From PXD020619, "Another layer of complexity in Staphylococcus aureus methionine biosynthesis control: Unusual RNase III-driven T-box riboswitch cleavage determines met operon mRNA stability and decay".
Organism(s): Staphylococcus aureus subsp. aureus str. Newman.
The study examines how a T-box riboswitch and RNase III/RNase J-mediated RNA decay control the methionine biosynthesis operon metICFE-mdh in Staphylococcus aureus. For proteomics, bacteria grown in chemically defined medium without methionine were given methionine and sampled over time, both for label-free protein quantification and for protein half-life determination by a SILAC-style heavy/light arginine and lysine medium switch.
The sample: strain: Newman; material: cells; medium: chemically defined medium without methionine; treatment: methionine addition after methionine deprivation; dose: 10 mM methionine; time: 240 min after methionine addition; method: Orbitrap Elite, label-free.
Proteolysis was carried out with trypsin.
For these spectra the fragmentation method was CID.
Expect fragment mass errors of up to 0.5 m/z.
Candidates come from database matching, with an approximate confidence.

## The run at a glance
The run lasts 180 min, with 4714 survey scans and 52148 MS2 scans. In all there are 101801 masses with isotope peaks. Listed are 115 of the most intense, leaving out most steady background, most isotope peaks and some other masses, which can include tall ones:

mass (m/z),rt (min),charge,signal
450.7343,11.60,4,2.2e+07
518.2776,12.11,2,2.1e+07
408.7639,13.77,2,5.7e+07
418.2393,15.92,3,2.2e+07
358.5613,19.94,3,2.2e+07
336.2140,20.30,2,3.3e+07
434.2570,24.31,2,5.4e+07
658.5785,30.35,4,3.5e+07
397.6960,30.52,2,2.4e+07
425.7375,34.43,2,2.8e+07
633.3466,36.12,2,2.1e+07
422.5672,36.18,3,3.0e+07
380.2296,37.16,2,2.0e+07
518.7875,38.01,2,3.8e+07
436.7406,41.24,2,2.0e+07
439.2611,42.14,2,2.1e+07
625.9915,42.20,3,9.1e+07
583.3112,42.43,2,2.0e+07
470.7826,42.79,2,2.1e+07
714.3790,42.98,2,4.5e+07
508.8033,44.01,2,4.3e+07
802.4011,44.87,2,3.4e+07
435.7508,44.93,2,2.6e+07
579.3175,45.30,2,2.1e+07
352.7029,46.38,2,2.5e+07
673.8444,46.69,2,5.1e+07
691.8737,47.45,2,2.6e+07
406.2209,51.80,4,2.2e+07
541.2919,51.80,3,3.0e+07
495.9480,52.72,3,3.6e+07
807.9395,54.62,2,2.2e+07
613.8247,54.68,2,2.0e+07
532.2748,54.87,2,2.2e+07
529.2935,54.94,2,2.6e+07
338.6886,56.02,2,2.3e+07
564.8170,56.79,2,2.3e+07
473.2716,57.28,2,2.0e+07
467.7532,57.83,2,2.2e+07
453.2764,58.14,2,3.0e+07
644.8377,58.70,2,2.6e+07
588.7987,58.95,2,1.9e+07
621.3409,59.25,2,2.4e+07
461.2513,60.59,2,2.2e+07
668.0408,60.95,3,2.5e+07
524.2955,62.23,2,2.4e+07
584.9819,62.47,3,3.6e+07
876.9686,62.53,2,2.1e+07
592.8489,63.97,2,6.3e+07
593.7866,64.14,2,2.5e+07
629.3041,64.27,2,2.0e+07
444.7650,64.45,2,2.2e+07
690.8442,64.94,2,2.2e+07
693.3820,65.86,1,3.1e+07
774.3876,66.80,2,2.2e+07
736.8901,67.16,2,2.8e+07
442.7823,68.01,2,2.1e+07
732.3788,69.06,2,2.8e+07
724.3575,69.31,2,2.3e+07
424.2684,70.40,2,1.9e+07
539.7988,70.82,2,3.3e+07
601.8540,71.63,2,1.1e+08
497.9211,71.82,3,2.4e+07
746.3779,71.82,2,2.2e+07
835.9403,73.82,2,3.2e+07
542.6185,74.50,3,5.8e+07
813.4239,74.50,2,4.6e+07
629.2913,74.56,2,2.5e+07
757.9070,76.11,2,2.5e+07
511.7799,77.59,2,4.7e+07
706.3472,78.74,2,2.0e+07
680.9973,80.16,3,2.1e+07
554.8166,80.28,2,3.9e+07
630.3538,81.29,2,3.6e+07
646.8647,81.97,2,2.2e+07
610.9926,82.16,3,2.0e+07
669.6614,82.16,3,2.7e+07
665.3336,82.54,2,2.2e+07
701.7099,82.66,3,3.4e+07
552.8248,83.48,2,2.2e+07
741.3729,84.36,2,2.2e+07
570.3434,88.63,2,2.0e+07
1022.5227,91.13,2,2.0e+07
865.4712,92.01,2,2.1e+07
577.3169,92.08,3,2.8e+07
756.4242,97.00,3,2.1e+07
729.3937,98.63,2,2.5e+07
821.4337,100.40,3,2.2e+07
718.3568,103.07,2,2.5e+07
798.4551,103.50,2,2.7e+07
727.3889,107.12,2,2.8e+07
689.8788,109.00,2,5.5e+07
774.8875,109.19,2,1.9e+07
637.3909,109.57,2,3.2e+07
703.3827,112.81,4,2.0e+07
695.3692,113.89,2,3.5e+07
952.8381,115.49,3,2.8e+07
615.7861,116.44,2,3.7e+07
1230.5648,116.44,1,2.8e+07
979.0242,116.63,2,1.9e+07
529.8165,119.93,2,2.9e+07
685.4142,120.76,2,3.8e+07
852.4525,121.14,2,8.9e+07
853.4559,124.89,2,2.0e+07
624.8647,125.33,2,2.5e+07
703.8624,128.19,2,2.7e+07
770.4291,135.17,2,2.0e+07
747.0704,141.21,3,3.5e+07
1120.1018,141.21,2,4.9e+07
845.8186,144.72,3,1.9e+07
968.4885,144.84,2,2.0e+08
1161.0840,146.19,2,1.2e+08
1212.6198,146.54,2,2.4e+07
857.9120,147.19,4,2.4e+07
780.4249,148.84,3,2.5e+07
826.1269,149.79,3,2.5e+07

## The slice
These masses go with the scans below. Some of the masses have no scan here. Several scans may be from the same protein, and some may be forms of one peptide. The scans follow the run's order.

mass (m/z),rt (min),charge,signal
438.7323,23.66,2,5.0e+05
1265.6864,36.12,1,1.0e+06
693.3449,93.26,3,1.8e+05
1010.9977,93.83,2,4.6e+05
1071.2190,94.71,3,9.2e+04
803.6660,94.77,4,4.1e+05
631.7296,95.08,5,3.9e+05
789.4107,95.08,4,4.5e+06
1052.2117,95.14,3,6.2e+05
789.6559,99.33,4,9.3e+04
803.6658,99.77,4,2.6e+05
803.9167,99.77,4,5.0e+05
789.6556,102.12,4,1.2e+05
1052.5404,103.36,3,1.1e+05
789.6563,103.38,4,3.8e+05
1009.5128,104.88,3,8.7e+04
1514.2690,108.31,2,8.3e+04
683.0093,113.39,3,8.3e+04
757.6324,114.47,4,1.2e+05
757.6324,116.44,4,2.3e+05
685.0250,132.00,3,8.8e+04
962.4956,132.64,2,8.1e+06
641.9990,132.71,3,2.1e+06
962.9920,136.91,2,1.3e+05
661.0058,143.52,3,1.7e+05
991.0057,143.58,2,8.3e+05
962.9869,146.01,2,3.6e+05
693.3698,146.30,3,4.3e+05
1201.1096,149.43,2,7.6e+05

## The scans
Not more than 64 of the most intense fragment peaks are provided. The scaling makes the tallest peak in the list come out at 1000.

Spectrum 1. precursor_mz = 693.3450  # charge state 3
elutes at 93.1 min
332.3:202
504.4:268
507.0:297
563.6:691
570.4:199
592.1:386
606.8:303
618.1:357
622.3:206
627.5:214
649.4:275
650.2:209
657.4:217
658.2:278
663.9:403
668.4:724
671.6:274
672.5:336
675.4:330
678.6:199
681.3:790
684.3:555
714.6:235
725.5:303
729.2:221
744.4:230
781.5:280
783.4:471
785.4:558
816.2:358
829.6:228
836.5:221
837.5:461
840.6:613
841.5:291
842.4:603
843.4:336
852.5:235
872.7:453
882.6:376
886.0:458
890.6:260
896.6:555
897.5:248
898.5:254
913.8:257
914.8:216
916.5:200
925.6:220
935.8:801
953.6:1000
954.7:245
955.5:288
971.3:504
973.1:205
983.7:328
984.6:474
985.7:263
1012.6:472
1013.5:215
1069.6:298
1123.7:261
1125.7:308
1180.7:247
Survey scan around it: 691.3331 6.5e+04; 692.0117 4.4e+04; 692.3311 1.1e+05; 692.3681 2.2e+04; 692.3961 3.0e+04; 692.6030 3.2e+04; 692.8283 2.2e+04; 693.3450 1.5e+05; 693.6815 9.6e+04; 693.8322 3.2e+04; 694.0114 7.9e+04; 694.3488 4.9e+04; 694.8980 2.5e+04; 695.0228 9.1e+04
Identified fragments: y2 = 332.3, y5 = 725.5, y6 = 840.6, y7 = 953.6, y9 = 1180.7, y14++ = 886.0, y15++ = 935.8, y16++ = 971.3, b5 = 570.4, b6 = 657.4, b7 = 785.4, b8 = 898.5, b9 = 1012.6, b9++ = 507.0, b10 = 1125.7, b10++ = 563.6, y6 13C = 841.5, y7 13C = 954.7, b9 13C = 1013.5
Putative IDs:
- HAVDFSQINILDYDDK[Carbamidomethyl]K (confidence 35%)
- HAVDFSQINILD[Carbamidomethyl]YDDKK (confidence 15%)
Positional isomers that this scan does not fully resolve.
From: Uncharacterized protein (NWMN_1746, A0A0H3KHB9), if the peptide is right

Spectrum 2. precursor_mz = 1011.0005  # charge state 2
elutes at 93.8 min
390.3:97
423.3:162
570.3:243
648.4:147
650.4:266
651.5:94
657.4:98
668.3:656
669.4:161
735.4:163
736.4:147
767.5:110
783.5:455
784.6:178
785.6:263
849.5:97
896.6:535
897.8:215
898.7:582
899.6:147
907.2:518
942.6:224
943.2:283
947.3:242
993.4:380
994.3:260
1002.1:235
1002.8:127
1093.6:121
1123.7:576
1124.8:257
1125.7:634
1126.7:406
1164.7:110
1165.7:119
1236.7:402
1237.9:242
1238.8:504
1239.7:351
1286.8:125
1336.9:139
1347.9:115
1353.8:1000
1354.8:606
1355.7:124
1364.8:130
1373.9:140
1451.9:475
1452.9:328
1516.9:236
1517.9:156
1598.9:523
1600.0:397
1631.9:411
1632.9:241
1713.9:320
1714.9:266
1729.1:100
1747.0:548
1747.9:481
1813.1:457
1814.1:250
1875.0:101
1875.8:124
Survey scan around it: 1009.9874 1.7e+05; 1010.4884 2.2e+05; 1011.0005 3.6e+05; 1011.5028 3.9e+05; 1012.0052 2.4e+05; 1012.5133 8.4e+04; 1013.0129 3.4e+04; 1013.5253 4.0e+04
Identified fragments: y3 = 390.3, y5 = 668.3, y6 = 783.5, y7 = 896.6, y9 = 1123.7, y10 = 1236.7, y11 = 1364.8, y12 = 1451.9, y13 = 1598.9, y14 = 1713.9, y15 = 1813.1, y15++ = 907.2, y16++ = 942.6, b4 = 423.3, b5 = 570.3, b6 = 657.4, b7 = 785.6, b8 = 898.7, b10 = 1125.7, b11 = 1238.8, b12 = 1353.8, b13 = 1516.9, b14 = 1631.9, b15 = 1747.0, b16 = 1875.0, y5-H2O = 650.4, b7-H2O = 767.5, parent-H2O++ = 1002.1, y5-H2O 13C = 651.5, y5 13C = 669.4, y6 13C = 784.6, y7 13C = 897.8, b8 13C = 899.6, y9 13C = 1124.8, b10 13C = 1126.7, b11 13C = 1239.7, b12 13C = 1354.8, y12 13C = 1452.9, b13 13C = 1517.9, y13 13C = 1600.0, b14 13C = 1632.9, y14 13C = 1714.9, b15 13C = 1747.9, y15 13C = 1814.1, b16 13C = 1875.8
Putative IDs:
- HAVDFSQINILDYDDKK (confidence 99%)
From: Uncharacterized protein (NWMN_1746, A0A0H3KHB9)

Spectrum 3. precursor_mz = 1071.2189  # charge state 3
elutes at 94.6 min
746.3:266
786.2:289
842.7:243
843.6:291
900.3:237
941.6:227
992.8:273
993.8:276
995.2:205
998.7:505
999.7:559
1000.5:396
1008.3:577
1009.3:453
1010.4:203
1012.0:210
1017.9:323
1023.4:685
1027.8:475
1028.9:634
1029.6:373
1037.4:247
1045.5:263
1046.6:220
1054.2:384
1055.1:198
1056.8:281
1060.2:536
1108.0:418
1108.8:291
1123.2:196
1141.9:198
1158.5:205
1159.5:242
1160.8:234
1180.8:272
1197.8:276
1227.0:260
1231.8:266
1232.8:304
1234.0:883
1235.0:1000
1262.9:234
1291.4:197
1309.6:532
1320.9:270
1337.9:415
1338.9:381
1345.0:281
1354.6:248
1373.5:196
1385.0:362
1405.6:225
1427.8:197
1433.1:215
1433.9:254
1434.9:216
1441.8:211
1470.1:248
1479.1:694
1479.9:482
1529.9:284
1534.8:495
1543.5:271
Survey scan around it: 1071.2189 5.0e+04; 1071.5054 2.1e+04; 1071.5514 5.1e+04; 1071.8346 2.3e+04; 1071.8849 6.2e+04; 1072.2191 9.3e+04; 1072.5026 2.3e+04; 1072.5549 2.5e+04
Identified fragments: y8 = 998.7, y10 = 1197.8, y18++ = 1027.8, y22++ = 1234.0, b6 = 746.3, b9 = 1045.5, b10 = 1158.5, b13 = 1433.9, b14++ = 786.2, b15++ = 842.7, b16++ = 900.3, b18++ = 1008.3, b20++ = 1108.0, y10-NH3 = 1180.8, b17-H2O++ = 941.6, b9 13C = 1046.6, b13 13C = 1434.9
Putative IDs:
- KQFNNNPTTIAGFHLDTDQAPVLDELK[Carbamidomethyl]K (confidence 20%)
- KQFNNNPTTIAGFHLDTDQAPVLD[Carbamidomethyl]ELKK (confidence 10%)
- KQFNNNPTTIAGFHLDTDQAPVLDE[Carbamidomethyl]LKK (confidence 5%)
Positional isomers that this scan does not fully resolve.
From: Uncharacterized protein (NWMN_1746, A0A0H3KHB9), if the peptide is right

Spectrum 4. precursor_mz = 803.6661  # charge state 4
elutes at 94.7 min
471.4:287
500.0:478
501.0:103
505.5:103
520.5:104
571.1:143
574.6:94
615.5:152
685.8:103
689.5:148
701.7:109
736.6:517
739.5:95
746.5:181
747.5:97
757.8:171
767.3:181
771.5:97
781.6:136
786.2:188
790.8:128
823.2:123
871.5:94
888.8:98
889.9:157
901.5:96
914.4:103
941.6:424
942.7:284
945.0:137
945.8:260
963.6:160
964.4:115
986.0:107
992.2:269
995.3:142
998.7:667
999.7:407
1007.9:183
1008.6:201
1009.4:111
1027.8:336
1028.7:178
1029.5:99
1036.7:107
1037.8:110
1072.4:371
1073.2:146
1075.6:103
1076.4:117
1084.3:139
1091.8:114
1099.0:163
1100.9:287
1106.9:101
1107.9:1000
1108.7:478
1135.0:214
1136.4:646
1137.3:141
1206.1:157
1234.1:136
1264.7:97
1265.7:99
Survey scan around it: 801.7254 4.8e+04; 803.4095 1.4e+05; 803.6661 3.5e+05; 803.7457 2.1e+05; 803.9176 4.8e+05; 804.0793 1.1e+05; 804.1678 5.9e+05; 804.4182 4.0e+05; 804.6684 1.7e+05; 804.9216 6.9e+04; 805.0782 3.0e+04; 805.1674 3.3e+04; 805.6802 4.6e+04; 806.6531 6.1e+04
Identified fragments: y5 = 689.5, y7 = 901.5, y8 = 998.7, y8++ = 500.0, y15++ = 889.9, y16++ = 963.6, y17++ = 992.2, y18++ = 1027.8, y19++ = 1084.3, y20++ = 1135.0, b6 = 746.5, b11++ = 615.5, b14++ = 786.2, b19++ = 1072.4, b20++ = 1107.9, b17-H2O++ = 941.6, b6 13C = 747.5, y8 13C = 999.7
Putative IDs:
- KQFNNNPTTIAGFHLDTDQAPVLDELK[Carbamidomethyl]K (confidence 40%)
- KQFNNNPTTIAGFHLDTDQAPVLDE[Carbamidomethyl]LKK (confidence 15%)
- KQFNNNPTTIAGFHLDTDQAPVLD[Carbamidomethyl]ELKK (confidence 10%)
Positional isomers that this scan does not fully resolve.
From: Uncharacterized protein (NWMN_1746, A0A0H3KHB9), if the peptide is right

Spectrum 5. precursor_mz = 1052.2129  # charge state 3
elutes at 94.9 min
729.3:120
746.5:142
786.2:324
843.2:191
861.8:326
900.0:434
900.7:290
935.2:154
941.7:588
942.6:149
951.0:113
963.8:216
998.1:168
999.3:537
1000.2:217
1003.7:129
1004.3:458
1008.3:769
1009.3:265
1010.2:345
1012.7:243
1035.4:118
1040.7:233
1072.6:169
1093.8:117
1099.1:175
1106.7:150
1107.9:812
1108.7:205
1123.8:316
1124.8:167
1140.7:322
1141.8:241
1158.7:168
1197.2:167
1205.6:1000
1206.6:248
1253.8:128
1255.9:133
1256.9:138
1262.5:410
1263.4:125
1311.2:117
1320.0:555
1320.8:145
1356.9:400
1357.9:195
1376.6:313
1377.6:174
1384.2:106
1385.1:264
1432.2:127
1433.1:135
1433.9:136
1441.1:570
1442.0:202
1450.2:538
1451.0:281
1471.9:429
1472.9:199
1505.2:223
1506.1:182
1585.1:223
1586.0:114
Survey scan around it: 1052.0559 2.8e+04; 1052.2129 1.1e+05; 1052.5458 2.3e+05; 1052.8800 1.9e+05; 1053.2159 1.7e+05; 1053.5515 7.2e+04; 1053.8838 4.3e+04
Identified fragments: y8 = 941.7, y9 = 1012.7, y10 = 1140.7, y11 = 1255.9, y12 = 1356.9, y13 = 1471.9, y14 = 1585.1, y15++ = 861.8, y16++ = 935.2, y17++ = 963.8, y18++ = 999.3, y25++ = 1376.6, y26++ = 1450.2, b6 = 746.5, b10 = 1158.7, b13 = 1433.9, b14++ = 786.2, b16++ = 900.0, b18++ = 1008.3, b20++ = 1107.9, b24++ = 1320.0, b26++ = 1441.1, y22++ or b22++ = 1205.6, y23++ or b23++ = 1262.5, y8 13C = 942.6, y10 13C = 1141.8, y12 13C = 1357.9, y13 13C = 1472.9, y14 13C = 1586.0
Putative IDs:
- KQFNNNPTTIAGFHLDTDQAPVLDELKK (confidence 99%)
From: Uncharacterized protein (NWMN_1746, A0A0H3KHB9)

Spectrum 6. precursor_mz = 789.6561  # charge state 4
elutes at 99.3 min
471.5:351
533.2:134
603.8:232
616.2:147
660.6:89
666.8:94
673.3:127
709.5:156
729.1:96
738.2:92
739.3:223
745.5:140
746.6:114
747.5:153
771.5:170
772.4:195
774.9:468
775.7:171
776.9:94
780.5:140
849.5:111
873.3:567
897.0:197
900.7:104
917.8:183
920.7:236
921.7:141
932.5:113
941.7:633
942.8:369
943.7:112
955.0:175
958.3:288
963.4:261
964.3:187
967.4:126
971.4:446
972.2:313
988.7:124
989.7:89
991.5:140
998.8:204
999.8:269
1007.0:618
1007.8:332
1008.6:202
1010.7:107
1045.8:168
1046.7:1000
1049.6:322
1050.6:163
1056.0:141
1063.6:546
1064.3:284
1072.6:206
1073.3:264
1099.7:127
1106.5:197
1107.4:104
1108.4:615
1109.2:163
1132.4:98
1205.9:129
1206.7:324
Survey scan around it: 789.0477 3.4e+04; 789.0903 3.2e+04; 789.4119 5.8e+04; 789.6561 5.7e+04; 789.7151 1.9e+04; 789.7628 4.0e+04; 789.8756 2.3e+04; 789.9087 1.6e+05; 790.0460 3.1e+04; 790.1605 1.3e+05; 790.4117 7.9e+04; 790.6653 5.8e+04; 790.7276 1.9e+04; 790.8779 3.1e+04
Identified fragments: y6 = 745.5, y8 = 941.7, y8++ = 471.5, y17++ = 963.4, b6 = 747.5, b16++ = 900.7, b19++ = 1072.6, b20++ = 1108.4, b19-H2O++ = 1063.6, b21+++ or y21+++ = 771.5, b9 or y19-H2O++ = 1046.7, y8 13C = 942.8
Putative IDs:
- KQFNNN[Deamidated]PTTIAGFHLDTDQAPVLDELKK (confidence 25%)
- KQFNN[Deamidated]NPTTIAGFHLDTDQAPVLDELKK (confidence 25%)
- KQFN[Deamidated]NNPTTIAGFHLDTDQAPVLDELKK (confidence 20%)
- KQ[Deamidated]FNNNPTTIAGFHLDTDQAPVLDELKK (confidence 10%)
Positional isomers that this scan does not fully resolve.
From: Uncharacterized protein (NWMN_1746, A0A0H3KHB9)

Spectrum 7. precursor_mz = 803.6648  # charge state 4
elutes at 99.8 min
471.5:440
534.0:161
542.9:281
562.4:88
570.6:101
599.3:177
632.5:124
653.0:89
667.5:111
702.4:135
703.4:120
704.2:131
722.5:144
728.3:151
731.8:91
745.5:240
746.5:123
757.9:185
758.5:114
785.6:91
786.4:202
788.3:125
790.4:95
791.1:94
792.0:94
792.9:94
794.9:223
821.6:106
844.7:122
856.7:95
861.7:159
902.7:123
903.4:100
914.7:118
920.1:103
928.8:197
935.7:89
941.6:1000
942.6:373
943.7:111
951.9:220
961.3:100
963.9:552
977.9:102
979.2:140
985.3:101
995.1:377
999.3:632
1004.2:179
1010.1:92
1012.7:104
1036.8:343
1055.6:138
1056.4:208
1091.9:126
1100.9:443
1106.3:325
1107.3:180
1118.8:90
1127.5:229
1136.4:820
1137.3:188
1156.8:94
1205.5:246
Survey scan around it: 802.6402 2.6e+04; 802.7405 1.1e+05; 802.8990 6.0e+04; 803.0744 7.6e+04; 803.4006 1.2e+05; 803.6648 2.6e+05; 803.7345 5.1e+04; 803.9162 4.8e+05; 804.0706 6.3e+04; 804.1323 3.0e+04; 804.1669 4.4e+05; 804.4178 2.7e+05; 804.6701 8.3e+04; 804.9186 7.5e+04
Against scan 5, the neutral mass is about 57.01 Da heavier. Shared peaks include that scan's y8, y9, y15++, y17++ and y18++. Shifted by that mass, divided by the ion's charge: that scan's b18++ to 1036.8, b20++ to 1136.4.
Identified fragments: y5 = 632.5, y6 = 745.5, y7 = 844.7, y8 = 941.6, y8++ = 471.5, y9 = 1012.7, y15++ = 861.7, y17++ = 963.9, y18++ = 999.3, y19++ = 1055.6, y20++ = 1106.3, y21++ = 1156.8, y22++ = 1205.5, b17++ = 979.2, b18++ = 1036.8, b19++ = 1100.9, b20++ = 1136.4, b6-NH3 = 786.4, y6 13C = 746.5, y8 13C = 942.6
Putative IDs:
- [Carbamidomethyl]-KQFNNNPTTIAGFHLDTDQAPVLDELKK (confidence 55%)
- K[Carbamidomethyl]QFNNNPTTIAGFHLDTDQAPVLDELKK (confidence 10%)
Positional isomers that this scan does not fully resolve.
From: Uncharacterized protein (NWMN_1746, A0A0H3KHB9), if the peptide is right

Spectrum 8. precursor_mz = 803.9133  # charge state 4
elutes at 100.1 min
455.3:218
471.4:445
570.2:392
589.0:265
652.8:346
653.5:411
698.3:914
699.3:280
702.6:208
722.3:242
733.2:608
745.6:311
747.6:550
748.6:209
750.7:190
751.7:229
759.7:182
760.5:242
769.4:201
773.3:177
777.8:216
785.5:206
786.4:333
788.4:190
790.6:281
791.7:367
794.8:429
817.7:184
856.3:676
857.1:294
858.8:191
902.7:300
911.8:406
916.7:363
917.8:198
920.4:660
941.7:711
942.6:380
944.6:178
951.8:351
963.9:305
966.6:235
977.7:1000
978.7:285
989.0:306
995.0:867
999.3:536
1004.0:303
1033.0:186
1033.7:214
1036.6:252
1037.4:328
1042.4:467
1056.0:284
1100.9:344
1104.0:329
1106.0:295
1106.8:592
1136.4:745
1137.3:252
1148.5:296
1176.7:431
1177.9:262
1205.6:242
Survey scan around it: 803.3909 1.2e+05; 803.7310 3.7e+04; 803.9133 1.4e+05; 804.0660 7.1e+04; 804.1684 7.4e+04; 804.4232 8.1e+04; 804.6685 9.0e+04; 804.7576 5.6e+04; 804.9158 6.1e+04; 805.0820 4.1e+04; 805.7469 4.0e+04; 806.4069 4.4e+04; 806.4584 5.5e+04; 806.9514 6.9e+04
Against scan 5, the neutral mass is about 58.01 Da heavier. The peaks in common include scan 5's y8, y17++ and y18++. Moved by the same mass, divided by the ion's charge: that scan's b18++ to 1037.4.
Identified fragments: y6 = 745.6, y8 = 941.7, y17++ = 963.9, y18++ = 999.3, y19++ = 1056.0, y20++ = 1106.0, y22++ = 1205.6, b17+++ = 653.5, b18++ = 1037.4, b19++ = 1100.9, b20++ = 1136.4, b21+++ = 790.6, y8 13C = 942.6
Putative IDs:
- K[Carboxymethyl]QFNNNPTTIAGFHLDTDQAPVLDELKK (confidence 65%)
From: Uncharacterized protein (NWMN_1746, A0A0H3KHB9), if the peptide is right

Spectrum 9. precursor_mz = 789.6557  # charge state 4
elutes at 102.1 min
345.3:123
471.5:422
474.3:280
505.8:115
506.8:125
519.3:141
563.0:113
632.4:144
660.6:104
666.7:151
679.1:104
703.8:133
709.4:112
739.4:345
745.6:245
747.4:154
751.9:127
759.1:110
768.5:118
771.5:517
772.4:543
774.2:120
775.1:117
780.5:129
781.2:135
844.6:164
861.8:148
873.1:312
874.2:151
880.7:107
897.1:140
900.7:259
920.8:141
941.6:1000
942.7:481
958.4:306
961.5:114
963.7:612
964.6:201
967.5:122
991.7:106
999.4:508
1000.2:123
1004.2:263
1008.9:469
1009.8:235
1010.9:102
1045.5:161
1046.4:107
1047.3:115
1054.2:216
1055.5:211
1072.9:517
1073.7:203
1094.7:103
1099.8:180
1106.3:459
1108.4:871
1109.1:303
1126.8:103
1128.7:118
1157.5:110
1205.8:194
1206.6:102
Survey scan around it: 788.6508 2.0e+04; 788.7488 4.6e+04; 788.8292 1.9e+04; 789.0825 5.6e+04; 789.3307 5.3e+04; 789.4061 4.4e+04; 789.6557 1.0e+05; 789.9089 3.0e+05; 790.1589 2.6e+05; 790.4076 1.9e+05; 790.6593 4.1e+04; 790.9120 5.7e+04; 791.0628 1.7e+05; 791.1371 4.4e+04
Identified fragments: y5 = 632.4, y6 = 745.6, y7 = 844.6, y8 = 941.6, y8++ = 471.5, y9++ = 506.8, y12++ = 679.1, y15++ = 861.8, y17++ = 963.7, y18++ = 999.4, y19++ = 1055.5, y20++ = 1106.3, b4 = 519.3, b6 = 747.4, b16++ = 900.7, b18++ = 1008.9, b19++ = 1072.9, b20++ = 1108.4, b20+++ = 739.4, b24+++ = 880.7, y21+++ or b21+++ = 771.5, y8 13C = 942.7
Putative IDs:
- KQFN[Deamidated]NNPTTIAGFHLDTDQAPVLDELKK (confidence 35%)
- KQFNNN[Deamidated]PTTIAGFHLDTDQAPVLDELKK (confidence 25%)
- KQFNN[Deamidated]NPTTIAGFHLDTDQAPVLDELKK (confidence 20%)
- KQ[Deamidated]FNNNPTTIAGFHLDTDQAPVLDELKK (confidence 15%)
Positional isomers that this scan does not fully resolve.
From: Uncharacterized protein (NWMN_1746, A0A0H3KHB9)

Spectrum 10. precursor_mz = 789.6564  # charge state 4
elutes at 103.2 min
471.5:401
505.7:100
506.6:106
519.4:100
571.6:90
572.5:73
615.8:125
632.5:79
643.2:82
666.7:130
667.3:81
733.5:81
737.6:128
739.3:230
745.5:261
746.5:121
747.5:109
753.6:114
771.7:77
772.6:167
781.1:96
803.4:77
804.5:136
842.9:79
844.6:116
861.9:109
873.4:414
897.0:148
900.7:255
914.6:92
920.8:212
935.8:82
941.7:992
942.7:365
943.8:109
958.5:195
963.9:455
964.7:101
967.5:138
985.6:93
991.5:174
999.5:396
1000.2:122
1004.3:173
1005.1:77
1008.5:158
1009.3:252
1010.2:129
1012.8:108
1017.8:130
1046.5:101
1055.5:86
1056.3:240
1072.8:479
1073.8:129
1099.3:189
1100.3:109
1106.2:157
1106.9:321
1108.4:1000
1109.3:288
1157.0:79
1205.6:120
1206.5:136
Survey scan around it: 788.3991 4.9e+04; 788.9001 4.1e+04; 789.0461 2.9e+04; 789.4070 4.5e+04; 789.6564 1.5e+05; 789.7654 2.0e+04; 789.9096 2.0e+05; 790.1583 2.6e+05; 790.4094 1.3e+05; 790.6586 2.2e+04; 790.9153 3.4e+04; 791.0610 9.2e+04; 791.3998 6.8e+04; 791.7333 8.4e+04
Identified fragments: y5 = 632.5, y6 = 745.5, y7 = 844.6, y8 = 941.7, y8++ = 471.5, y9 = 1012.8, y15++ = 861.9, y17++ = 963.9, y19++ = 1055.5, y20++ = 1106.2, b4 = 519.4, b9 = 1046.5, b11++ = 615.8, b15++ = 842.9, b16++ = 900.7, b18++ = 1008.5, b19++ = 1072.8, b20++ = 1108.4, y18++ or b18-H2O++ = 999.5, y6 13C = 746.5, y8 13C = 942.7
Putative IDs:
- KQFN[Deamidated]NNPTTIAGFHLDTDQAPVLDELKK (confidence 35%)
- KQFNNN[Deamidated]PTTIAGFHLDTDQAPVLDELKK (confidence 20%)
- KQFNN[Deamidated]NPTTIAGFHLDTDQAPVLDELKK (confidence 20%)
- KQ[Deamidated]FNNNPTTIAGFHLDTDQAPVLDELKK (confidence 15%)
Positional isomers that this scan does not fully resolve.
From: Uncharacterized protein (NWMN_1746, A0A0H3KHB9)

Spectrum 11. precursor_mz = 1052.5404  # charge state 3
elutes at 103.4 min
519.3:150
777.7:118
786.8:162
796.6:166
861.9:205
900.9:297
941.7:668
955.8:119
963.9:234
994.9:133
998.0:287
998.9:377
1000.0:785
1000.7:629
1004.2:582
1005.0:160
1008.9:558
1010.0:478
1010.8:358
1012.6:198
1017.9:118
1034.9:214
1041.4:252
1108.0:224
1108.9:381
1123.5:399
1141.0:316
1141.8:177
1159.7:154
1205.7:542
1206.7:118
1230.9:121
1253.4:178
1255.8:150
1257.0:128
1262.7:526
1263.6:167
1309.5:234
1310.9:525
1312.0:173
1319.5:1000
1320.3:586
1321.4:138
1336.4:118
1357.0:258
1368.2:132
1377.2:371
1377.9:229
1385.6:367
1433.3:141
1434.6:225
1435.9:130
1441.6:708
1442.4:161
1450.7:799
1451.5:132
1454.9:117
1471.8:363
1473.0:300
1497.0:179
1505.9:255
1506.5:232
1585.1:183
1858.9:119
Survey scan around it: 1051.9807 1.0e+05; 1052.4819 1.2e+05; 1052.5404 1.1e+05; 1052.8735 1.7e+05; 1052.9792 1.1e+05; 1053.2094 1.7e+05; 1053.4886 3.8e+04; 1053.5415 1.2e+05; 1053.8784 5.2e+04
Identified fragments: y8 = 941.7, y9 = 1012.6, y10 = 1141.0, y11 = 1255.8, y12 = 1357.0, y13 = 1471.8, y14 = 1585.1, y15++ = 861.9, y17++ = 963.9, y18++ = 998.9, y26++ = 1450.7, b10 = 1159.7, b11 = 1230.9, b14++ = 786.8, b16++ = 900.9, b18++ = 1008.9, b20++ = 1108.0, b26++ = 1441.6, b27+++ = 1004.2, y13-NH3 = 1454.9, b14-H2O++ = 777.7, y23++ or b23++ = 1262.7, y10 13C = 1141.8
Putative IDs:
- KQFNNN[Deamidated]PTTIAGFHLDTDQAPVLDELKK (confidence 30%)
- KQFN[Deamidated]NNPTTIAGFHLDTDQAPVLDELKK (confidence 15%)
- KQFNN[Deamidated]NPTTIAGFHLDTDQAPVLDELKK (confidence 15%)
Positional isomers that this scan does not fully resolve.
From: Uncharacterized protein (NWMN_1746, A0A0H3KHB9), if the peptide is right

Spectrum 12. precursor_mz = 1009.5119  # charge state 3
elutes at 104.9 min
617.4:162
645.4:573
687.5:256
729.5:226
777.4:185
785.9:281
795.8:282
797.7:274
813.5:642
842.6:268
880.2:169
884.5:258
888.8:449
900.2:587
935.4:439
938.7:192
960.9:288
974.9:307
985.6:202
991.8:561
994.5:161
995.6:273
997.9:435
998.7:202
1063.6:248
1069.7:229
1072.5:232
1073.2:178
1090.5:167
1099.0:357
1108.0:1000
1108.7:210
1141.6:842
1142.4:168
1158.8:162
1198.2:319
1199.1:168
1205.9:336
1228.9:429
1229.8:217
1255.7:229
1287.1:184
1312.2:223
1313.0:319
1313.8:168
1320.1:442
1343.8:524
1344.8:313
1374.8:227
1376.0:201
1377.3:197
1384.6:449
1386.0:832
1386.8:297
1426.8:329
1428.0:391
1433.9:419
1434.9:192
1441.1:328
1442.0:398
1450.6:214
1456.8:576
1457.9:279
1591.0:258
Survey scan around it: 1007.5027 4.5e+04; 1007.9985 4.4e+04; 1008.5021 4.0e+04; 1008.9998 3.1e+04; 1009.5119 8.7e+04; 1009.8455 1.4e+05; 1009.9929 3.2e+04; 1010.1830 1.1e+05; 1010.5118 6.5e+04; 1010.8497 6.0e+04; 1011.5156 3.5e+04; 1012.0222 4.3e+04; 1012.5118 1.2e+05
Relative to scan 5, this peptide measures about 128.10 Da lighter. Shared peaks include that scan's b10, b13, b14++, b20++, b24++ and b26++. Shifted by that mass: that scan's y8 to 813.5 (y7 here), y9 to 884.5 (y8 here), y12 to 1228.9 (y11 here), y13 to 1343.8 (y12 here), y14 to 1456.8 (y13 here).
Identified fragments: y5 = 617.4, y7 = 813.5, y8 = 884.5, y11 = 1228.9, y12 = 1343.8, y13 = 1456.8, y14++ = 797.7, y17++ = 935.4, y18++ = 991.8, y22++ = 1198.2, y24++ = 1312.2, y25++ = 1386.0, b10 = 1158.8, b13 = 1433.9, b14++ = 785.9, b15++ = 842.6, b19++ = 1072.5, b20++ = 1108.0, b22++ = 1205.9, b24++ = 1320.1, b25++ = 1384.6, b26++ = 1441.1, y9-NH3 = 995.6, y12 13C = 1344.8, b13 13C = 1434.9, y13 13C = 1457.9
Putative IDs:
- KQFNNNPTTIAGFHLDTDQAPVLDELK (confidence 99%)
From: Uncharacterized protein (NWMN_1746, A0A0H3KHB9)

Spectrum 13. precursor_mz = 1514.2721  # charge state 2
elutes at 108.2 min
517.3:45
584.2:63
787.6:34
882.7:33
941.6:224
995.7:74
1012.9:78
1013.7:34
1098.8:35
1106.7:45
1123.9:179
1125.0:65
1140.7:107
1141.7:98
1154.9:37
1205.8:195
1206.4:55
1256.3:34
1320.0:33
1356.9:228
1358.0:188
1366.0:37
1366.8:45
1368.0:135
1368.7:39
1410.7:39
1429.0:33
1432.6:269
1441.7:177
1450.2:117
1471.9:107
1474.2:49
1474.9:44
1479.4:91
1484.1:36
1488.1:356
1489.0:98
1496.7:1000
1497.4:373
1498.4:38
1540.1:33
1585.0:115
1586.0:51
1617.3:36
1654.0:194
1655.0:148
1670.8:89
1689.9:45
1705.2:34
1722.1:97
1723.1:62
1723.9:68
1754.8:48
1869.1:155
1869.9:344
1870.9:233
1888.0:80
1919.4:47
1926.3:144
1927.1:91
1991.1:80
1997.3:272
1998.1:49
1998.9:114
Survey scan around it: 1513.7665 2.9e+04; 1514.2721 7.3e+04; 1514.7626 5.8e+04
Identified fragments: y4 = 517.3, y8 = 941.6, y16 = 1869.9, y20++ = 1106.7, y22++ = 1205.8, y24++ = 1320.0, y26++ = 1450.2, b15 = 1670.8, b23++ = 1256.3, y9-NH3 = 995.7, y25-H2O++ = 1368.0, b9-NH3 = 1013.7, b11-H2O = 1140.7, b15-NH3 = 1654.0, b16-NH3 = 1754.8, b18-NH3 = 1998.9, b15-NH3 13C = 1655.0, y16 13C = 1870.9
Putative IDs:
- QFNNNPTTIAGFHLDTDQ[Deamidated]APVLDELKK (confidence 35%)
- QFNNNPTTIAGFHLDTDQAPVLDELKK picked at isotope +1 (confidence 25%)
- QFNN[Deamidated]NPTTIAGFHLDTDQAPVLDELKK (confidence 15%)
- QFN[Deamidated]NNPTTIAGFHLDTDQAPVLDELKK (confidence 10%)
Deamidation and a 13C precursor both add about 1 Da.
From: Uncharacterized protein (NWMN_1746, A0A0H3KHB9)

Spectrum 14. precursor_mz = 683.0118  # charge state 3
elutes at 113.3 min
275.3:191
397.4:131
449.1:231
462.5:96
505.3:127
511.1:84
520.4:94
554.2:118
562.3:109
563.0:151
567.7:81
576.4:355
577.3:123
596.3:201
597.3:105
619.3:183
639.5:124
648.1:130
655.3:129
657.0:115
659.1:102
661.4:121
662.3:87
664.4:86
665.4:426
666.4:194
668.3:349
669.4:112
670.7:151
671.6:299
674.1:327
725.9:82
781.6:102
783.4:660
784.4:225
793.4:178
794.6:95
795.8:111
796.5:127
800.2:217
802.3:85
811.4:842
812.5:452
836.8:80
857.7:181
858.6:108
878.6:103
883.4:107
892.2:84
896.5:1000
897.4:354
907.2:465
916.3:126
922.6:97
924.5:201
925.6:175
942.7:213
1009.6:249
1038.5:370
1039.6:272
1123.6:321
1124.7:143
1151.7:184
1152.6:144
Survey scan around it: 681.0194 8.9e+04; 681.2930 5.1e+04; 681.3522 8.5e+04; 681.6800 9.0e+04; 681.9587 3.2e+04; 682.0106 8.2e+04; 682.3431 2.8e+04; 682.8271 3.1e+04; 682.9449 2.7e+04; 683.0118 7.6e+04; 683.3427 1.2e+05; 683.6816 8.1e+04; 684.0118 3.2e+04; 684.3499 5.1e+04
Relative to scan 2, this peptide measures about 26.03 Da heavier. The peaks in common include scan 2's y5, y6, y7, y9 and y15++. Moved by the same mass: scan 2's b5 to 596.3, b7 to 811.4, b8 to 924.5, b10 to 1151.7.
Identified fragments: y2 = 275.3, y4 = 505.3, y5 = 668.3, y6 = 783.4, y7 = 896.5, y8 = 1009.6, y9 = 1123.6, y9++ = 562.3, y13++ = 800.2, y14++ = 857.7, y15++ = 907.2, b5 = 596.3, b7 = 811.4, b8 = 924.5, b9 = 1038.5, b10 = 1151.7, b10++ = 576.4, b6-H2O = 665.4, b7-H2O = 793.4, b5 13C = 597.3, b6-H2O 13C = 666.4, y5 13C = 669.4, y6 13C = 784.4, b7-H2O 13C = 794.6, b7 13C = 812.5, y7 13C = 897.4, b9 13C = 1039.6, y9 13C = 1124.7, b10 13C = 1152.6
Putative IDs:
- [Delta:H(2)C(2)]-HAVDFSQINILDYDDKK (confidence 85%)
From: Uncharacterized protein (NWMN_1746, A0A0H3KHB9)

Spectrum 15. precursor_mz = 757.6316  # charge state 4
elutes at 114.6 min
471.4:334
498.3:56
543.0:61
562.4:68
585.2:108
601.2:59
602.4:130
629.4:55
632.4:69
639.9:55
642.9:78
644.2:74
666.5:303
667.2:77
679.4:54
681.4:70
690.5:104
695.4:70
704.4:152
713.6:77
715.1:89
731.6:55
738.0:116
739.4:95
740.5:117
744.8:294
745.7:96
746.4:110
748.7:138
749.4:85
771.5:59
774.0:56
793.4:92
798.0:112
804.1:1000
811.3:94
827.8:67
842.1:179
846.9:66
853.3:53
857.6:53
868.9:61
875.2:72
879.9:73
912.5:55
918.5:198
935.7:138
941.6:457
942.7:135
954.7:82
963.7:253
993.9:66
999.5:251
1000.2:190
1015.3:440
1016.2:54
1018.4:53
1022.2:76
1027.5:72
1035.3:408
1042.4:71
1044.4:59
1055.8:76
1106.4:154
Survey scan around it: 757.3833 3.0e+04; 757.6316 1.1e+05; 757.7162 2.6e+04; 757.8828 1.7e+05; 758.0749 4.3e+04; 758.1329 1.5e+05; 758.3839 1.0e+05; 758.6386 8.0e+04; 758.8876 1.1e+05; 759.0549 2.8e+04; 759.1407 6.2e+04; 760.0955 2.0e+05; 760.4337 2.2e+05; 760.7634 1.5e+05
Identified fragments: y5 = 632.4, y8 = 941.6, y8++ = 471.4, y14++ = 793.4, y16++ = 935.7, y20++ = 1106.4, y22+++ = 804.1, b6 = 715.1, y18++ or b18-H2O++ = 999.5, y8 13C = 942.7
Putative IDs:
- QFNNNPTTIAGFHLDTDQ[Deamidated]APVLDELKK (confidence 60%)
- QFN[Deamidated]NNPTTIAGFHLDTDQAPVLDELKK (confidence 10%)
- Q[Deamidated]FNNNPTTIAGFHLDTDQAPVLDELKK (confidence 10%)
- QFNN[Deamidated]NPTTIAGFHLDTDQAPVLDELKK (confidence 10%)
Positional isomers that this scan does not fully resolve.
From: Uncharacterized protein (NWMN_1746, A0A0H3KHB9)

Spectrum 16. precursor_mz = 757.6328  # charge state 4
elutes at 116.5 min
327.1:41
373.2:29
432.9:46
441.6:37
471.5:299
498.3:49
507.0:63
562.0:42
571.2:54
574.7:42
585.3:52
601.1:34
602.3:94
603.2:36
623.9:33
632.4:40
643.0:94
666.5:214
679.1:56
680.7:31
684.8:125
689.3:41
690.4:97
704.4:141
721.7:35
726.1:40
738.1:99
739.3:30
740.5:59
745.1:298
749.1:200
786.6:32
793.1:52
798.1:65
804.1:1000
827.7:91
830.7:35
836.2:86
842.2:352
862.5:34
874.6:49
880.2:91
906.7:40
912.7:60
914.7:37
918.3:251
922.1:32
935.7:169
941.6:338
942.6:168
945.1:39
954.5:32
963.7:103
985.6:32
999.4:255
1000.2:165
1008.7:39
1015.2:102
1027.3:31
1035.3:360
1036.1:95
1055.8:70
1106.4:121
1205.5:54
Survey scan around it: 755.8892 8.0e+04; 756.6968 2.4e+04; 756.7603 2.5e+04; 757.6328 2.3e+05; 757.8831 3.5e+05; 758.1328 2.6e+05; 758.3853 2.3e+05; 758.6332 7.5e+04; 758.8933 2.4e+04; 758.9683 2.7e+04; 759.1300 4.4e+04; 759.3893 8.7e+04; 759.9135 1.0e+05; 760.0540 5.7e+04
Identified fragments: y5 = 632.4, y8 = 941.6, y8++ = 471.5, y16++ = 935.7, y17+++ = 643.0, y19+++ = 704.4, y20++ = 1106.4, y20+++ = 738.1, y22++ = 1205.5, y22+++ = 804.1, y23+++ = 842.2, y24+++ = 880.2, y25+++ = 918.3, b18++ = 1008.7, b19-H2O++ = 1035.3, b15++ or y23-H2O+++ = 836.2, y18++ or b18-H2O++ = 999.4, y8 13C = 942.6
Putative IDs:
- QFNNNPTTIAGFHLDTDQ[Deamidated]APVLDELKK (confidence 30%)
- QFN[Deamidated]NNPTTIAGFHLDTDQAPVLDELKK (confidence 15%)
- Q[Deamidated]FNNNPTTIAGFHLDTDQAPVLDELKK (confidence 15%)
- QFNN[Deamidated]NPTTIAGFHLDTDQAPVLDELKK (confidence 15%)
Positional isomers that this scan does not fully resolve.
From: Uncharacterized protein (NWMN_1746, A0A0H3KHB9), if the peptide is right

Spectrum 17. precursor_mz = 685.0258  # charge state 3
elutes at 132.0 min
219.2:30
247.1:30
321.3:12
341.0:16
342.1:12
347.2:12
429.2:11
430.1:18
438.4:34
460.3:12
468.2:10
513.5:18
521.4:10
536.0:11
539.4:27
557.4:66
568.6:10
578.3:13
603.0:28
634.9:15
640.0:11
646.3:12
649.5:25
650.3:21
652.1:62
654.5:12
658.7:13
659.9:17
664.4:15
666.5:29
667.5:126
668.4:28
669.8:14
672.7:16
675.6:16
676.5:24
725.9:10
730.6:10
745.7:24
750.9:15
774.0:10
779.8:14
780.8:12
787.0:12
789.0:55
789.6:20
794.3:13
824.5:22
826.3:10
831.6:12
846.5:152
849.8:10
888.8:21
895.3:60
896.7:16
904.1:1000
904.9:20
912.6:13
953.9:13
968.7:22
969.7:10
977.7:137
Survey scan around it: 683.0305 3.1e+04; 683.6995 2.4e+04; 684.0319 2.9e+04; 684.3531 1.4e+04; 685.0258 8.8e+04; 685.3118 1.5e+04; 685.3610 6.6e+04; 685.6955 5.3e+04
Identified fragments: y13++ = 745.7, y14++ = 789.0, y15++ = 846.5, y16++ = 904.1, y16+++ = 603.0, y17++ = 977.7, y17+++ = 652.1, b2 = 247.1, a2 = 219.2
Putative IDs:
- VFDN[Deamidated]SQLVAEYAADIIRK (confidence 55%)
- VFDNSQ[Deamidated]LVAEYAADIIRK (confidence 5%)
Positional isomers that this scan does not fully resolve.
From: Uncharacterized protein (NWMN_1746, A0A0H3KHB9), if the peptide is right

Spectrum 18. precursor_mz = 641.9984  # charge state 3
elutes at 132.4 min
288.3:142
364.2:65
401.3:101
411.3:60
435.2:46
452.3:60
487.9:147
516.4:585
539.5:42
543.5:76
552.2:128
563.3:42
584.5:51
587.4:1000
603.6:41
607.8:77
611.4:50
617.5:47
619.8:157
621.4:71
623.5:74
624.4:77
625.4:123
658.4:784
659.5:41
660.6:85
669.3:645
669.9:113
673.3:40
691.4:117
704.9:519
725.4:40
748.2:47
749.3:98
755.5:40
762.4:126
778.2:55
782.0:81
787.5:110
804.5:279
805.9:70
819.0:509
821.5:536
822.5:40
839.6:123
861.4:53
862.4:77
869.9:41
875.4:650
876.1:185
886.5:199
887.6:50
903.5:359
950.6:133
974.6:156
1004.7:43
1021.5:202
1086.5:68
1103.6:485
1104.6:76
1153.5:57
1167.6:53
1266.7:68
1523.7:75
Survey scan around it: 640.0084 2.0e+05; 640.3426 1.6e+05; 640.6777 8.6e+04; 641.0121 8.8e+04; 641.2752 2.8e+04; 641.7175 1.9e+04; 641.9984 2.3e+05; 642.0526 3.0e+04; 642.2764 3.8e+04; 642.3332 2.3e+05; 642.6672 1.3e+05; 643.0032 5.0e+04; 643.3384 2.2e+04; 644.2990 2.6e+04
Identified fragments: y2 = 288.3, y3 = 401.3, y4 = 516.4, y5 = 587.4, y6 = 658.4, y7 = 821.5, y7++ = 411.3, y8 = 950.6, y9 = 1021.5, y11++ = 617.5, y14++ = 782.0, y15++ = 839.6, b5 = 563.3, b6 = 691.4, b8 = 903.5, b8++ = 452.3, b9 = 974.6, b9++ = 487.9, b10 = 1103.6, b11 = 1266.7, b12++ = 669.3, b13++ = 704.9, b14 = 1523.7, b14++ = 762.4, b15++ = 819.0, b16++ = 875.4, b6-H2O = 673.3, b8-NH3 = 886.5, b10-NH3 = 1086.5, b10-H2O++ = 543.5, b12-H2O++ = 660.6, b7 or y7-NH3 = 804.5, y6 13C = 659.5, y7 13C = 822.5, b8-NH3 13C = 887.6, b10 13C = 1104.6
Putative IDs:
- VFDNSQLVAEYAADIIR (confidence 99%)
From: Uncharacterized protein (NWMN_1746, A0A0H3KHB9)

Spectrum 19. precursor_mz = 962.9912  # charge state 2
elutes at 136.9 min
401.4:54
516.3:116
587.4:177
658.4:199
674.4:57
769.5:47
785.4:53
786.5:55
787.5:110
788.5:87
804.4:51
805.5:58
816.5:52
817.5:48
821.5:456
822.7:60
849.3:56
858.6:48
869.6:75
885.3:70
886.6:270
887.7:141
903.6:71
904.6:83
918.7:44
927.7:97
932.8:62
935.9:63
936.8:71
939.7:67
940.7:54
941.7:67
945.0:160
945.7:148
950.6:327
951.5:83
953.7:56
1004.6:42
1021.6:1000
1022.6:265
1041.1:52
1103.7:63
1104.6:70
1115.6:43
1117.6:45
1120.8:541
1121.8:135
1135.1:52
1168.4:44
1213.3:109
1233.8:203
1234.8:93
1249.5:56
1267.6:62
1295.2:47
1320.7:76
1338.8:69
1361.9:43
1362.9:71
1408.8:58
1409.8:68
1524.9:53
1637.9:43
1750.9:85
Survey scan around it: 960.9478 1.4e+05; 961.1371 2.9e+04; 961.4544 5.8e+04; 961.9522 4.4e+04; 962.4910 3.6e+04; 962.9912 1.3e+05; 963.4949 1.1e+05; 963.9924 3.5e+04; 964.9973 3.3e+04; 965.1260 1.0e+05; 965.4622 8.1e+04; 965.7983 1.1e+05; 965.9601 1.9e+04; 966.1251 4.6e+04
Compared with scan 18, the neutral mass is about 0.99 Da heavier. Shared peaks include scan 18's y3, y4, y5, y6, y7, y8 and y9.
Identified fragments: y3 = 401.4, y4 = 516.3, y5 = 587.4, y6 = 658.4, y7 = 821.5, y8 = 950.6, y9 = 1021.6, y10 = 1120.8, y11 = 1233.8, y12 = 1361.9, b7 = 805.5, b8 = 904.6, b10 = 1104.6, b11 = 1267.6, b12 = 1338.8, b13 = 1409.8, b14 = 1524.9, b15 = 1637.9, b16 = 1750.9, y7-NH3 = 804.4, y9-NH3 = 1004.6, y10-NH3 = 1103.7, b6-H2O = 674.4, b7-H2O = 787.5, b8-H2O = 886.6, b12-H2O = 1320.7, y7 13C = 822.7, b8-H2O 13C = 887.7, y8 13C = 951.5, y9 13C = 1022.6, y10 13C = 1121.8, y11 13C = 1234.8
Putative IDs:
- VFDN[Deamidated]SQLVAEYAADIIR (confidence 70%)
- VFDNSQ[Deamidated]LVAEYAADIIR (confidence 25%)
Positional isomers that this scan does not fully resolve.
From: Uncharacterized protein (NWMN_1746, A0A0H3KHB9)

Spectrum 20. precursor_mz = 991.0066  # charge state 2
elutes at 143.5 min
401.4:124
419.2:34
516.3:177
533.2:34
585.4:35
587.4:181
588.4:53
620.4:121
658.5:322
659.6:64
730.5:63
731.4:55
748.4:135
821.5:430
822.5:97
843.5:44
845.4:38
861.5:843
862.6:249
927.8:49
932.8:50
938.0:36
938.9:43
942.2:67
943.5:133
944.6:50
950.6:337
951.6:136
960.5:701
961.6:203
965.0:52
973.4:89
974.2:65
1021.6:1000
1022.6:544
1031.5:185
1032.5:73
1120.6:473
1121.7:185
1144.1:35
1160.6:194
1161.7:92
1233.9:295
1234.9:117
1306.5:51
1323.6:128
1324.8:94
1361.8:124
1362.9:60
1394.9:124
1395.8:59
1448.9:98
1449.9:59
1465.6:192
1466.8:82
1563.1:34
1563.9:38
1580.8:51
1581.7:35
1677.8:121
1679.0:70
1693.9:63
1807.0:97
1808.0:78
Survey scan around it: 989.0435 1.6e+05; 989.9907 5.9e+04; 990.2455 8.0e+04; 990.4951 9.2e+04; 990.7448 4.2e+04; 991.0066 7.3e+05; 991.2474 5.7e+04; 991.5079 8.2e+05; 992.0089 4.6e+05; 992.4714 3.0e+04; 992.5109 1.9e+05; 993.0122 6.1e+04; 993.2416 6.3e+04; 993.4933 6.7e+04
Against scan 18, this peptide measures about 57.03 Da heavier. Shared peaks include that scan's y3, y4, y5, y6, y7, y8 and y9. Shifted by that mass: that scan's b5 to 620.4, b6 to 748.4, b8 to 960.5, b9 to 1031.5, b10 to 1160.6.
Identified fragments: y3 = 401.4, y4 = 516.3, y5 = 587.4, y6 = 658.5, y7 = 821.5, y8 = 950.6, y9 = 1021.6, y10 = 1120.6, y11 = 1233.9, y12 = 1361.8, y13 = 1448.9, y15 = 1677.8, b3 = 419.2, b4 = 533.2, b5 = 620.4, b6 = 748.4, b7 = 861.5, b8 = 960.5, b9 = 1031.5, b10 = 1160.6, b11 = 1323.6, b12 = 1394.9, b14 = 1580.8, b15 = 1693.9, b6-H2O = 730.5, b7-H2O = 843.5, b8-NH3 = 943.5, b11-NH3 = 1306.5, b16 or y16-H2O = 1807.0, y5 13C = 588.4, y6 13C = 659.6, y7 13C = 822.5, b7 13C = 862.6, b8-NH3 13C = 944.6, y8 13C = 951.6, b8 13C = 961.6, y9 13C = 1022.6, b9 13C = 1032.5, y10 13C = 1121.7, b10 13C = 1161.7, y11 13C = 1234.9, b11 13C = 1324.8, y12 13C = 1362.9, b12 13C = 1395.8, y13 13C = 1449.9, b14 13C = 1581.7, y15 13C = 1679.0
Putative IDs:
- [Carbamidomethyl]-VFDNSQLVAEYAADIIR (confidence 75%)
From: Uncharacterized protein (NWMN_1746, A0A0H3KHB9), if the peptide is right

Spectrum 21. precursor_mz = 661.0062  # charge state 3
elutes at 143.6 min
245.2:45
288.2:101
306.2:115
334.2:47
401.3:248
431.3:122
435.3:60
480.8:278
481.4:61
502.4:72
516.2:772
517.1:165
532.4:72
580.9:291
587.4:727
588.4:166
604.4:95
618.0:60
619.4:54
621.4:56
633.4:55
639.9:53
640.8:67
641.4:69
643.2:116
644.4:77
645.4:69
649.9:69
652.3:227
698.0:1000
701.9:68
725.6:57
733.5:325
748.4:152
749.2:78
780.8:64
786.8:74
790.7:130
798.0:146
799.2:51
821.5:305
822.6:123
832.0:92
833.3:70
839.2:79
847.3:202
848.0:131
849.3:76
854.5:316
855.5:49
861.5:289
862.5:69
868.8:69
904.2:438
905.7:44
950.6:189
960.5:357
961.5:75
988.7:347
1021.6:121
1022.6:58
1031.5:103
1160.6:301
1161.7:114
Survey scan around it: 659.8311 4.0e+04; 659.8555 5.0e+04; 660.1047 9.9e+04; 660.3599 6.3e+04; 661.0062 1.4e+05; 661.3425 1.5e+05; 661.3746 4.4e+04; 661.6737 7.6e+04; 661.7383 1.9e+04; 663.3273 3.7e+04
Against scan 18, the neutral mass is about 57.02 Da heavier. Recurring here: that scan's y2, y3, y5, y7, y8 and y9. Moved by the same mass, divided by the ion's charge: scan 18's b6 to 748.4, b8 to 960.5, b8++ to 480.8, b9 to 1031.5, b10 to 1160.6.
Identified fragments: y2 = 288.2, y3 = 401.3, y5 = 587.4, y7 = 821.5, y8 = 950.6, y9 = 1021.6, b6 = 748.4, b7 = 861.5, b7++ = 431.3, b8 = 960.5, b8++ = 480.8, b9 = 1031.5, b10 = 1160.6, b10++ = 580.9, b12++ = 698.0, b13++ = 733.5, b14++ = 790.7, b15++ = 847.3, b16++ = 904.2, y6-NH3 = 641.4, y9-H2O++ = 502.4, y5 13C = 588.4, b6 13C = 749.2, y7 13C = 822.6, b7 13C = 862.5, b8 13C = 961.5, y9 13C = 1022.6, b10 13C = 1161.7
Putative IDs:
- [Carbamidomethyl]-VFDNSQLVAEYAADIIR (confidence 65%)
From: Uncharacterized protein (NWMN_1746, A0A0H3KHB9), if the peptide is right

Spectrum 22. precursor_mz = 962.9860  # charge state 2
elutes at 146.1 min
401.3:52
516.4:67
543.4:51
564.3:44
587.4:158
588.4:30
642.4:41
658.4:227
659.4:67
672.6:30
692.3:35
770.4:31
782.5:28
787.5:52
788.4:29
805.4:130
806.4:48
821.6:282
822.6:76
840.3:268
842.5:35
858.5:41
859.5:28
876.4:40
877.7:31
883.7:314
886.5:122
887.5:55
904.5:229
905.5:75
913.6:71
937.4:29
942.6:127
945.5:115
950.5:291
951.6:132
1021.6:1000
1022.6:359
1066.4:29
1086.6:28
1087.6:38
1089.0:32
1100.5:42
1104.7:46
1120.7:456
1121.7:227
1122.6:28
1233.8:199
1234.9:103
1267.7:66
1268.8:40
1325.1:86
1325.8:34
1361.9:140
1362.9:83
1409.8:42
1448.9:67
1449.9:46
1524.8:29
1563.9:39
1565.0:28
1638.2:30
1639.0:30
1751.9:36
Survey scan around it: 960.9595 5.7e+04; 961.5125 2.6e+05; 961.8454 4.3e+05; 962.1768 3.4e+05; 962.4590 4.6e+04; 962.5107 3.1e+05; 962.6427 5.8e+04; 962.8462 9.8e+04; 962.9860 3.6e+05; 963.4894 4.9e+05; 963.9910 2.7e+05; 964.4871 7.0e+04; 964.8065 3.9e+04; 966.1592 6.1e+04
Against scan 18, this peptide measures about 0.98 Da heavier. Shared peaks include that scan's y3, y4, y5, y6, y7, y8, y9 and y14++.
Identified fragments: y3 = 401.3, y4 = 516.4, y5 = 587.4, y6 = 658.4, y7 = 821.6, y8 = 950.5, y9 = 1021.6, y10 = 1120.7, y11 = 1233.8, y12 = 1361.9, y13 = 1448.9, y14 = 1563.9, y14++ = 782.5, y15++ = 840.3, y16++ = 913.6, b5 = 564.3, b6 = 692.3, b7 = 805.4, b8 = 904.5, b10 = 1104.7, b11 = 1267.7, b13 = 1409.8, b14 = 1524.8, b7-H2O = 787.5, b8-H2O = 886.5, b10-H2O = 1086.6, b10-NH3 = 1087.6, y5 13C = 588.4, y6 13C = 659.4, b7 13C = 806.4, y7 13C = 822.6, b8 13C = 905.5, y8 13C = 951.6, y9 13C = 1022.6, y10 13C = 1121.7, y11 13C = 1234.9, b11 13C = 1268.8, y12 13C = 1362.9, y13 13C = 1449.9, y14 13C = 1565.0
Putative IDs:
- VFDN[Deamidated]SQLVAEYAADIIR (confidence 80%)
- VFDNSQ[Deamidated]LVAEYAADIIR (confidence 10%)
Positional isomers that this scan does not fully resolve.
From: Uncharacterized protein (NWMN_1746, A0A0H3KHB9)

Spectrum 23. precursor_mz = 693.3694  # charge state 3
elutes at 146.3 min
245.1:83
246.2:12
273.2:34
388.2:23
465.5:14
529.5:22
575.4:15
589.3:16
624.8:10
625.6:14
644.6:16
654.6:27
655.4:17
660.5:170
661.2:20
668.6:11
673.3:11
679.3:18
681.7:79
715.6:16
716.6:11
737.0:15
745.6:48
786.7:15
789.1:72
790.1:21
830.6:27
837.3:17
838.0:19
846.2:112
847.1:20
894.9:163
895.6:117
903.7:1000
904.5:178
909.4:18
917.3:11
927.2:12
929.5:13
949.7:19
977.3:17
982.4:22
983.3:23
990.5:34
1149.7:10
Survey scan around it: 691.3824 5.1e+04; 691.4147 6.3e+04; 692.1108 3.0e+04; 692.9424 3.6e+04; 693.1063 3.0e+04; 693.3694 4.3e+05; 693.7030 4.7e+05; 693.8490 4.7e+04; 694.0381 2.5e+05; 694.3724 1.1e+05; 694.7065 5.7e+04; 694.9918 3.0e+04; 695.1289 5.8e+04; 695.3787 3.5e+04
Identified fragments: y4 = 529.5, y10 = 1149.7, y12++ = 681.7, y13++ = 745.6, y14++ = 789.1, y15++ = 846.2, y16++ = 903.7, b2 = 273.2, b3 = 388.2, b7 = 830.6, a2 = 245.1, y16-NH3++ or y16-H2O++ = 894.9
Putative IDs:
- [Delta:H(2)C(2)]-VFDNSQLVAEYAADIIRK (confidence 85%)
From: Uncharacterized protein (NWMN_1746, A0A0H3KHB9)

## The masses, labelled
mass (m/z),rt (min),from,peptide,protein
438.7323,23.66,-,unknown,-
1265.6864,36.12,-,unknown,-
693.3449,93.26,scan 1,HAVDFSQINILDYDDK[Carbamidomethyl]K (only a guess),"Uncharacterized protein (A0A0H3KHB9), if the peptide is right"
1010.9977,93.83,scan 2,HAVDFSQINILDYDDKK,Uncharacterized protein (A0A0H3KHB9)
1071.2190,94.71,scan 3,KQFNNNPTTIAGFHLDTDQAPVLDELK[Carbamidomethyl]K (only a guess),"Uncharacterized protein (A0A0H3KHB9), if the peptide is right"
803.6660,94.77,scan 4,KQFNNNPTTIAGFHLDTDQAPVLDELK[Carbamidomethyl]K (only a guess),"Uncharacterized protein (A0A0H3KHB9), if the peptide is right"
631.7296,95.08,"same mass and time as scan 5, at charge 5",KQFNNNPTTIAGFHLDTDQAPVLDELKK,Uncharacterized protein (A0A0H3KHB9)
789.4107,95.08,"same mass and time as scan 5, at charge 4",KQFNNNPTTIAGFHLDTDQAPVLDELKK,Uncharacterized protein (A0A0H3KHB9)
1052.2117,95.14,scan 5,KQFNNNPTTIAGFHLDTDQAPVLDELKK,Uncharacterized protein (A0A0H3KHB9)
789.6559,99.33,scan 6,KQFNNN[Deamidated]PTTIAGFHLDTDQAPVLDELKK (site uncertain),Uncharacterized protein (A0A0H3KHB9)
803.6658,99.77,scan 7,[Carbamidomethyl]-KQFNNNPTTIAGFHLDTDQAPVLDELKK (uncertain),"Uncharacterized protein (A0A0H3KHB9), if the peptide is right"
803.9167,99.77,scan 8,K[Carboxymethyl]QFNNNPTTIAGFHLDTDQAPVLDELKK (uncertain),"Uncharacterized protein (A0A0H3KHB9), if the peptide is right"
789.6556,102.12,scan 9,KQFN[Deamidated]NNPTTIAGFHLDTDQAPVLDELKK (site uncertain),Uncharacterized protein (A0A0H3KHB9)
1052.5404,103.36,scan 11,KQFNNN[Deamidated]PTTIAGFHLDTDQAPVLDELKK (only a guess),"Uncharacterized protein (A0A0H3KHB9), if the peptide is right"
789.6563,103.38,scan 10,KQFN[Deamidated]NNPTTIAGFHLDTDQAPVLDELKK (site uncertain),Uncharacterized protein (A0A0H3KHB9)
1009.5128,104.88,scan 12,KQFNNNPTTIAGFHLDTDQAPVLDELK,Uncharacterized protein (A0A0H3KHB9)
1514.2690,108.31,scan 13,QFNNNPTTIAGFHLDTDQ[Deamidated]APVLDELKK (uncertain),Uncharacterized protein (A0A0H3KHB9)
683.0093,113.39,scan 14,[Delta:H(2)C(2)]-HAVDFSQINILDYDDKK,Uncharacterized protein (A0A0H3KHB9)
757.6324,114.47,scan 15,QFNNNPTTIAGFHLDTDQ[Deamidated]APVLDELKK (site uncertain),Uncharacterized protein (A0A0H3KHB9)
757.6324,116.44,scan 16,QFNNNPTTIAGFHLDTDQ[Deamidated]APVLDELKK (only a guess),"Uncharacterized protein (A0A0H3KHB9), if the peptide is right"
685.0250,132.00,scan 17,VFDN[Deamidated]SQLVAEYAADIIRK (uncertain),"Uncharacterized protein (A0A0H3KHB9), if the peptide is right"
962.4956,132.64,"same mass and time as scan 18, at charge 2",VFDNSQLVAEYAADIIR,Uncharacterized protein (A0A0H3KHB9)
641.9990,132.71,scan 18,VFDNSQLVAEYAADIIR,Uncharacterized protein (A0A0H3KHB9)
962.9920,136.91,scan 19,VFDN[Deamidated]SQLVAEYAADIIR (site uncertain),Uncharacterized protein (A0A0H3KHB9)
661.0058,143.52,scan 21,[Carbamidomethyl]-VFDNSQLVAEYAADIIR (uncertain),"Uncharacterized protein (A0A0H3KHB9), if the peptide is right"
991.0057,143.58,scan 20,[Carbamidomethyl]-VFDNSQLVAEYAADIIR (uncertain),"Uncharacterized protein (A0A0H3KHB9), if the peptide is right"
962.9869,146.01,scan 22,VFDN[Deamidated]SQLVAEYAADIIR (site uncertain),Uncharacterized protein (A0A0H3KHB9)
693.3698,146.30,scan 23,[Delta:H(2)C(2)]-VFDNSQLVAEYAADIIRK,Uncharacterized protein (A0A0H3KHB9)
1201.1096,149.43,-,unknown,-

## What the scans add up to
- Scans 2, 5, 6, 9, 10, 12, 13, 14, 15, 18, 19, 22 and 23: 6 peptides of Uncharacterized protein (NWMN_1746, A0A0H3KHB9). These scans cover residues 7-51 and 56-72 of its 199 residues. Scans 1, 3, 4, 7, 8, 11, 16, 17, 20 and 21 may belong here too.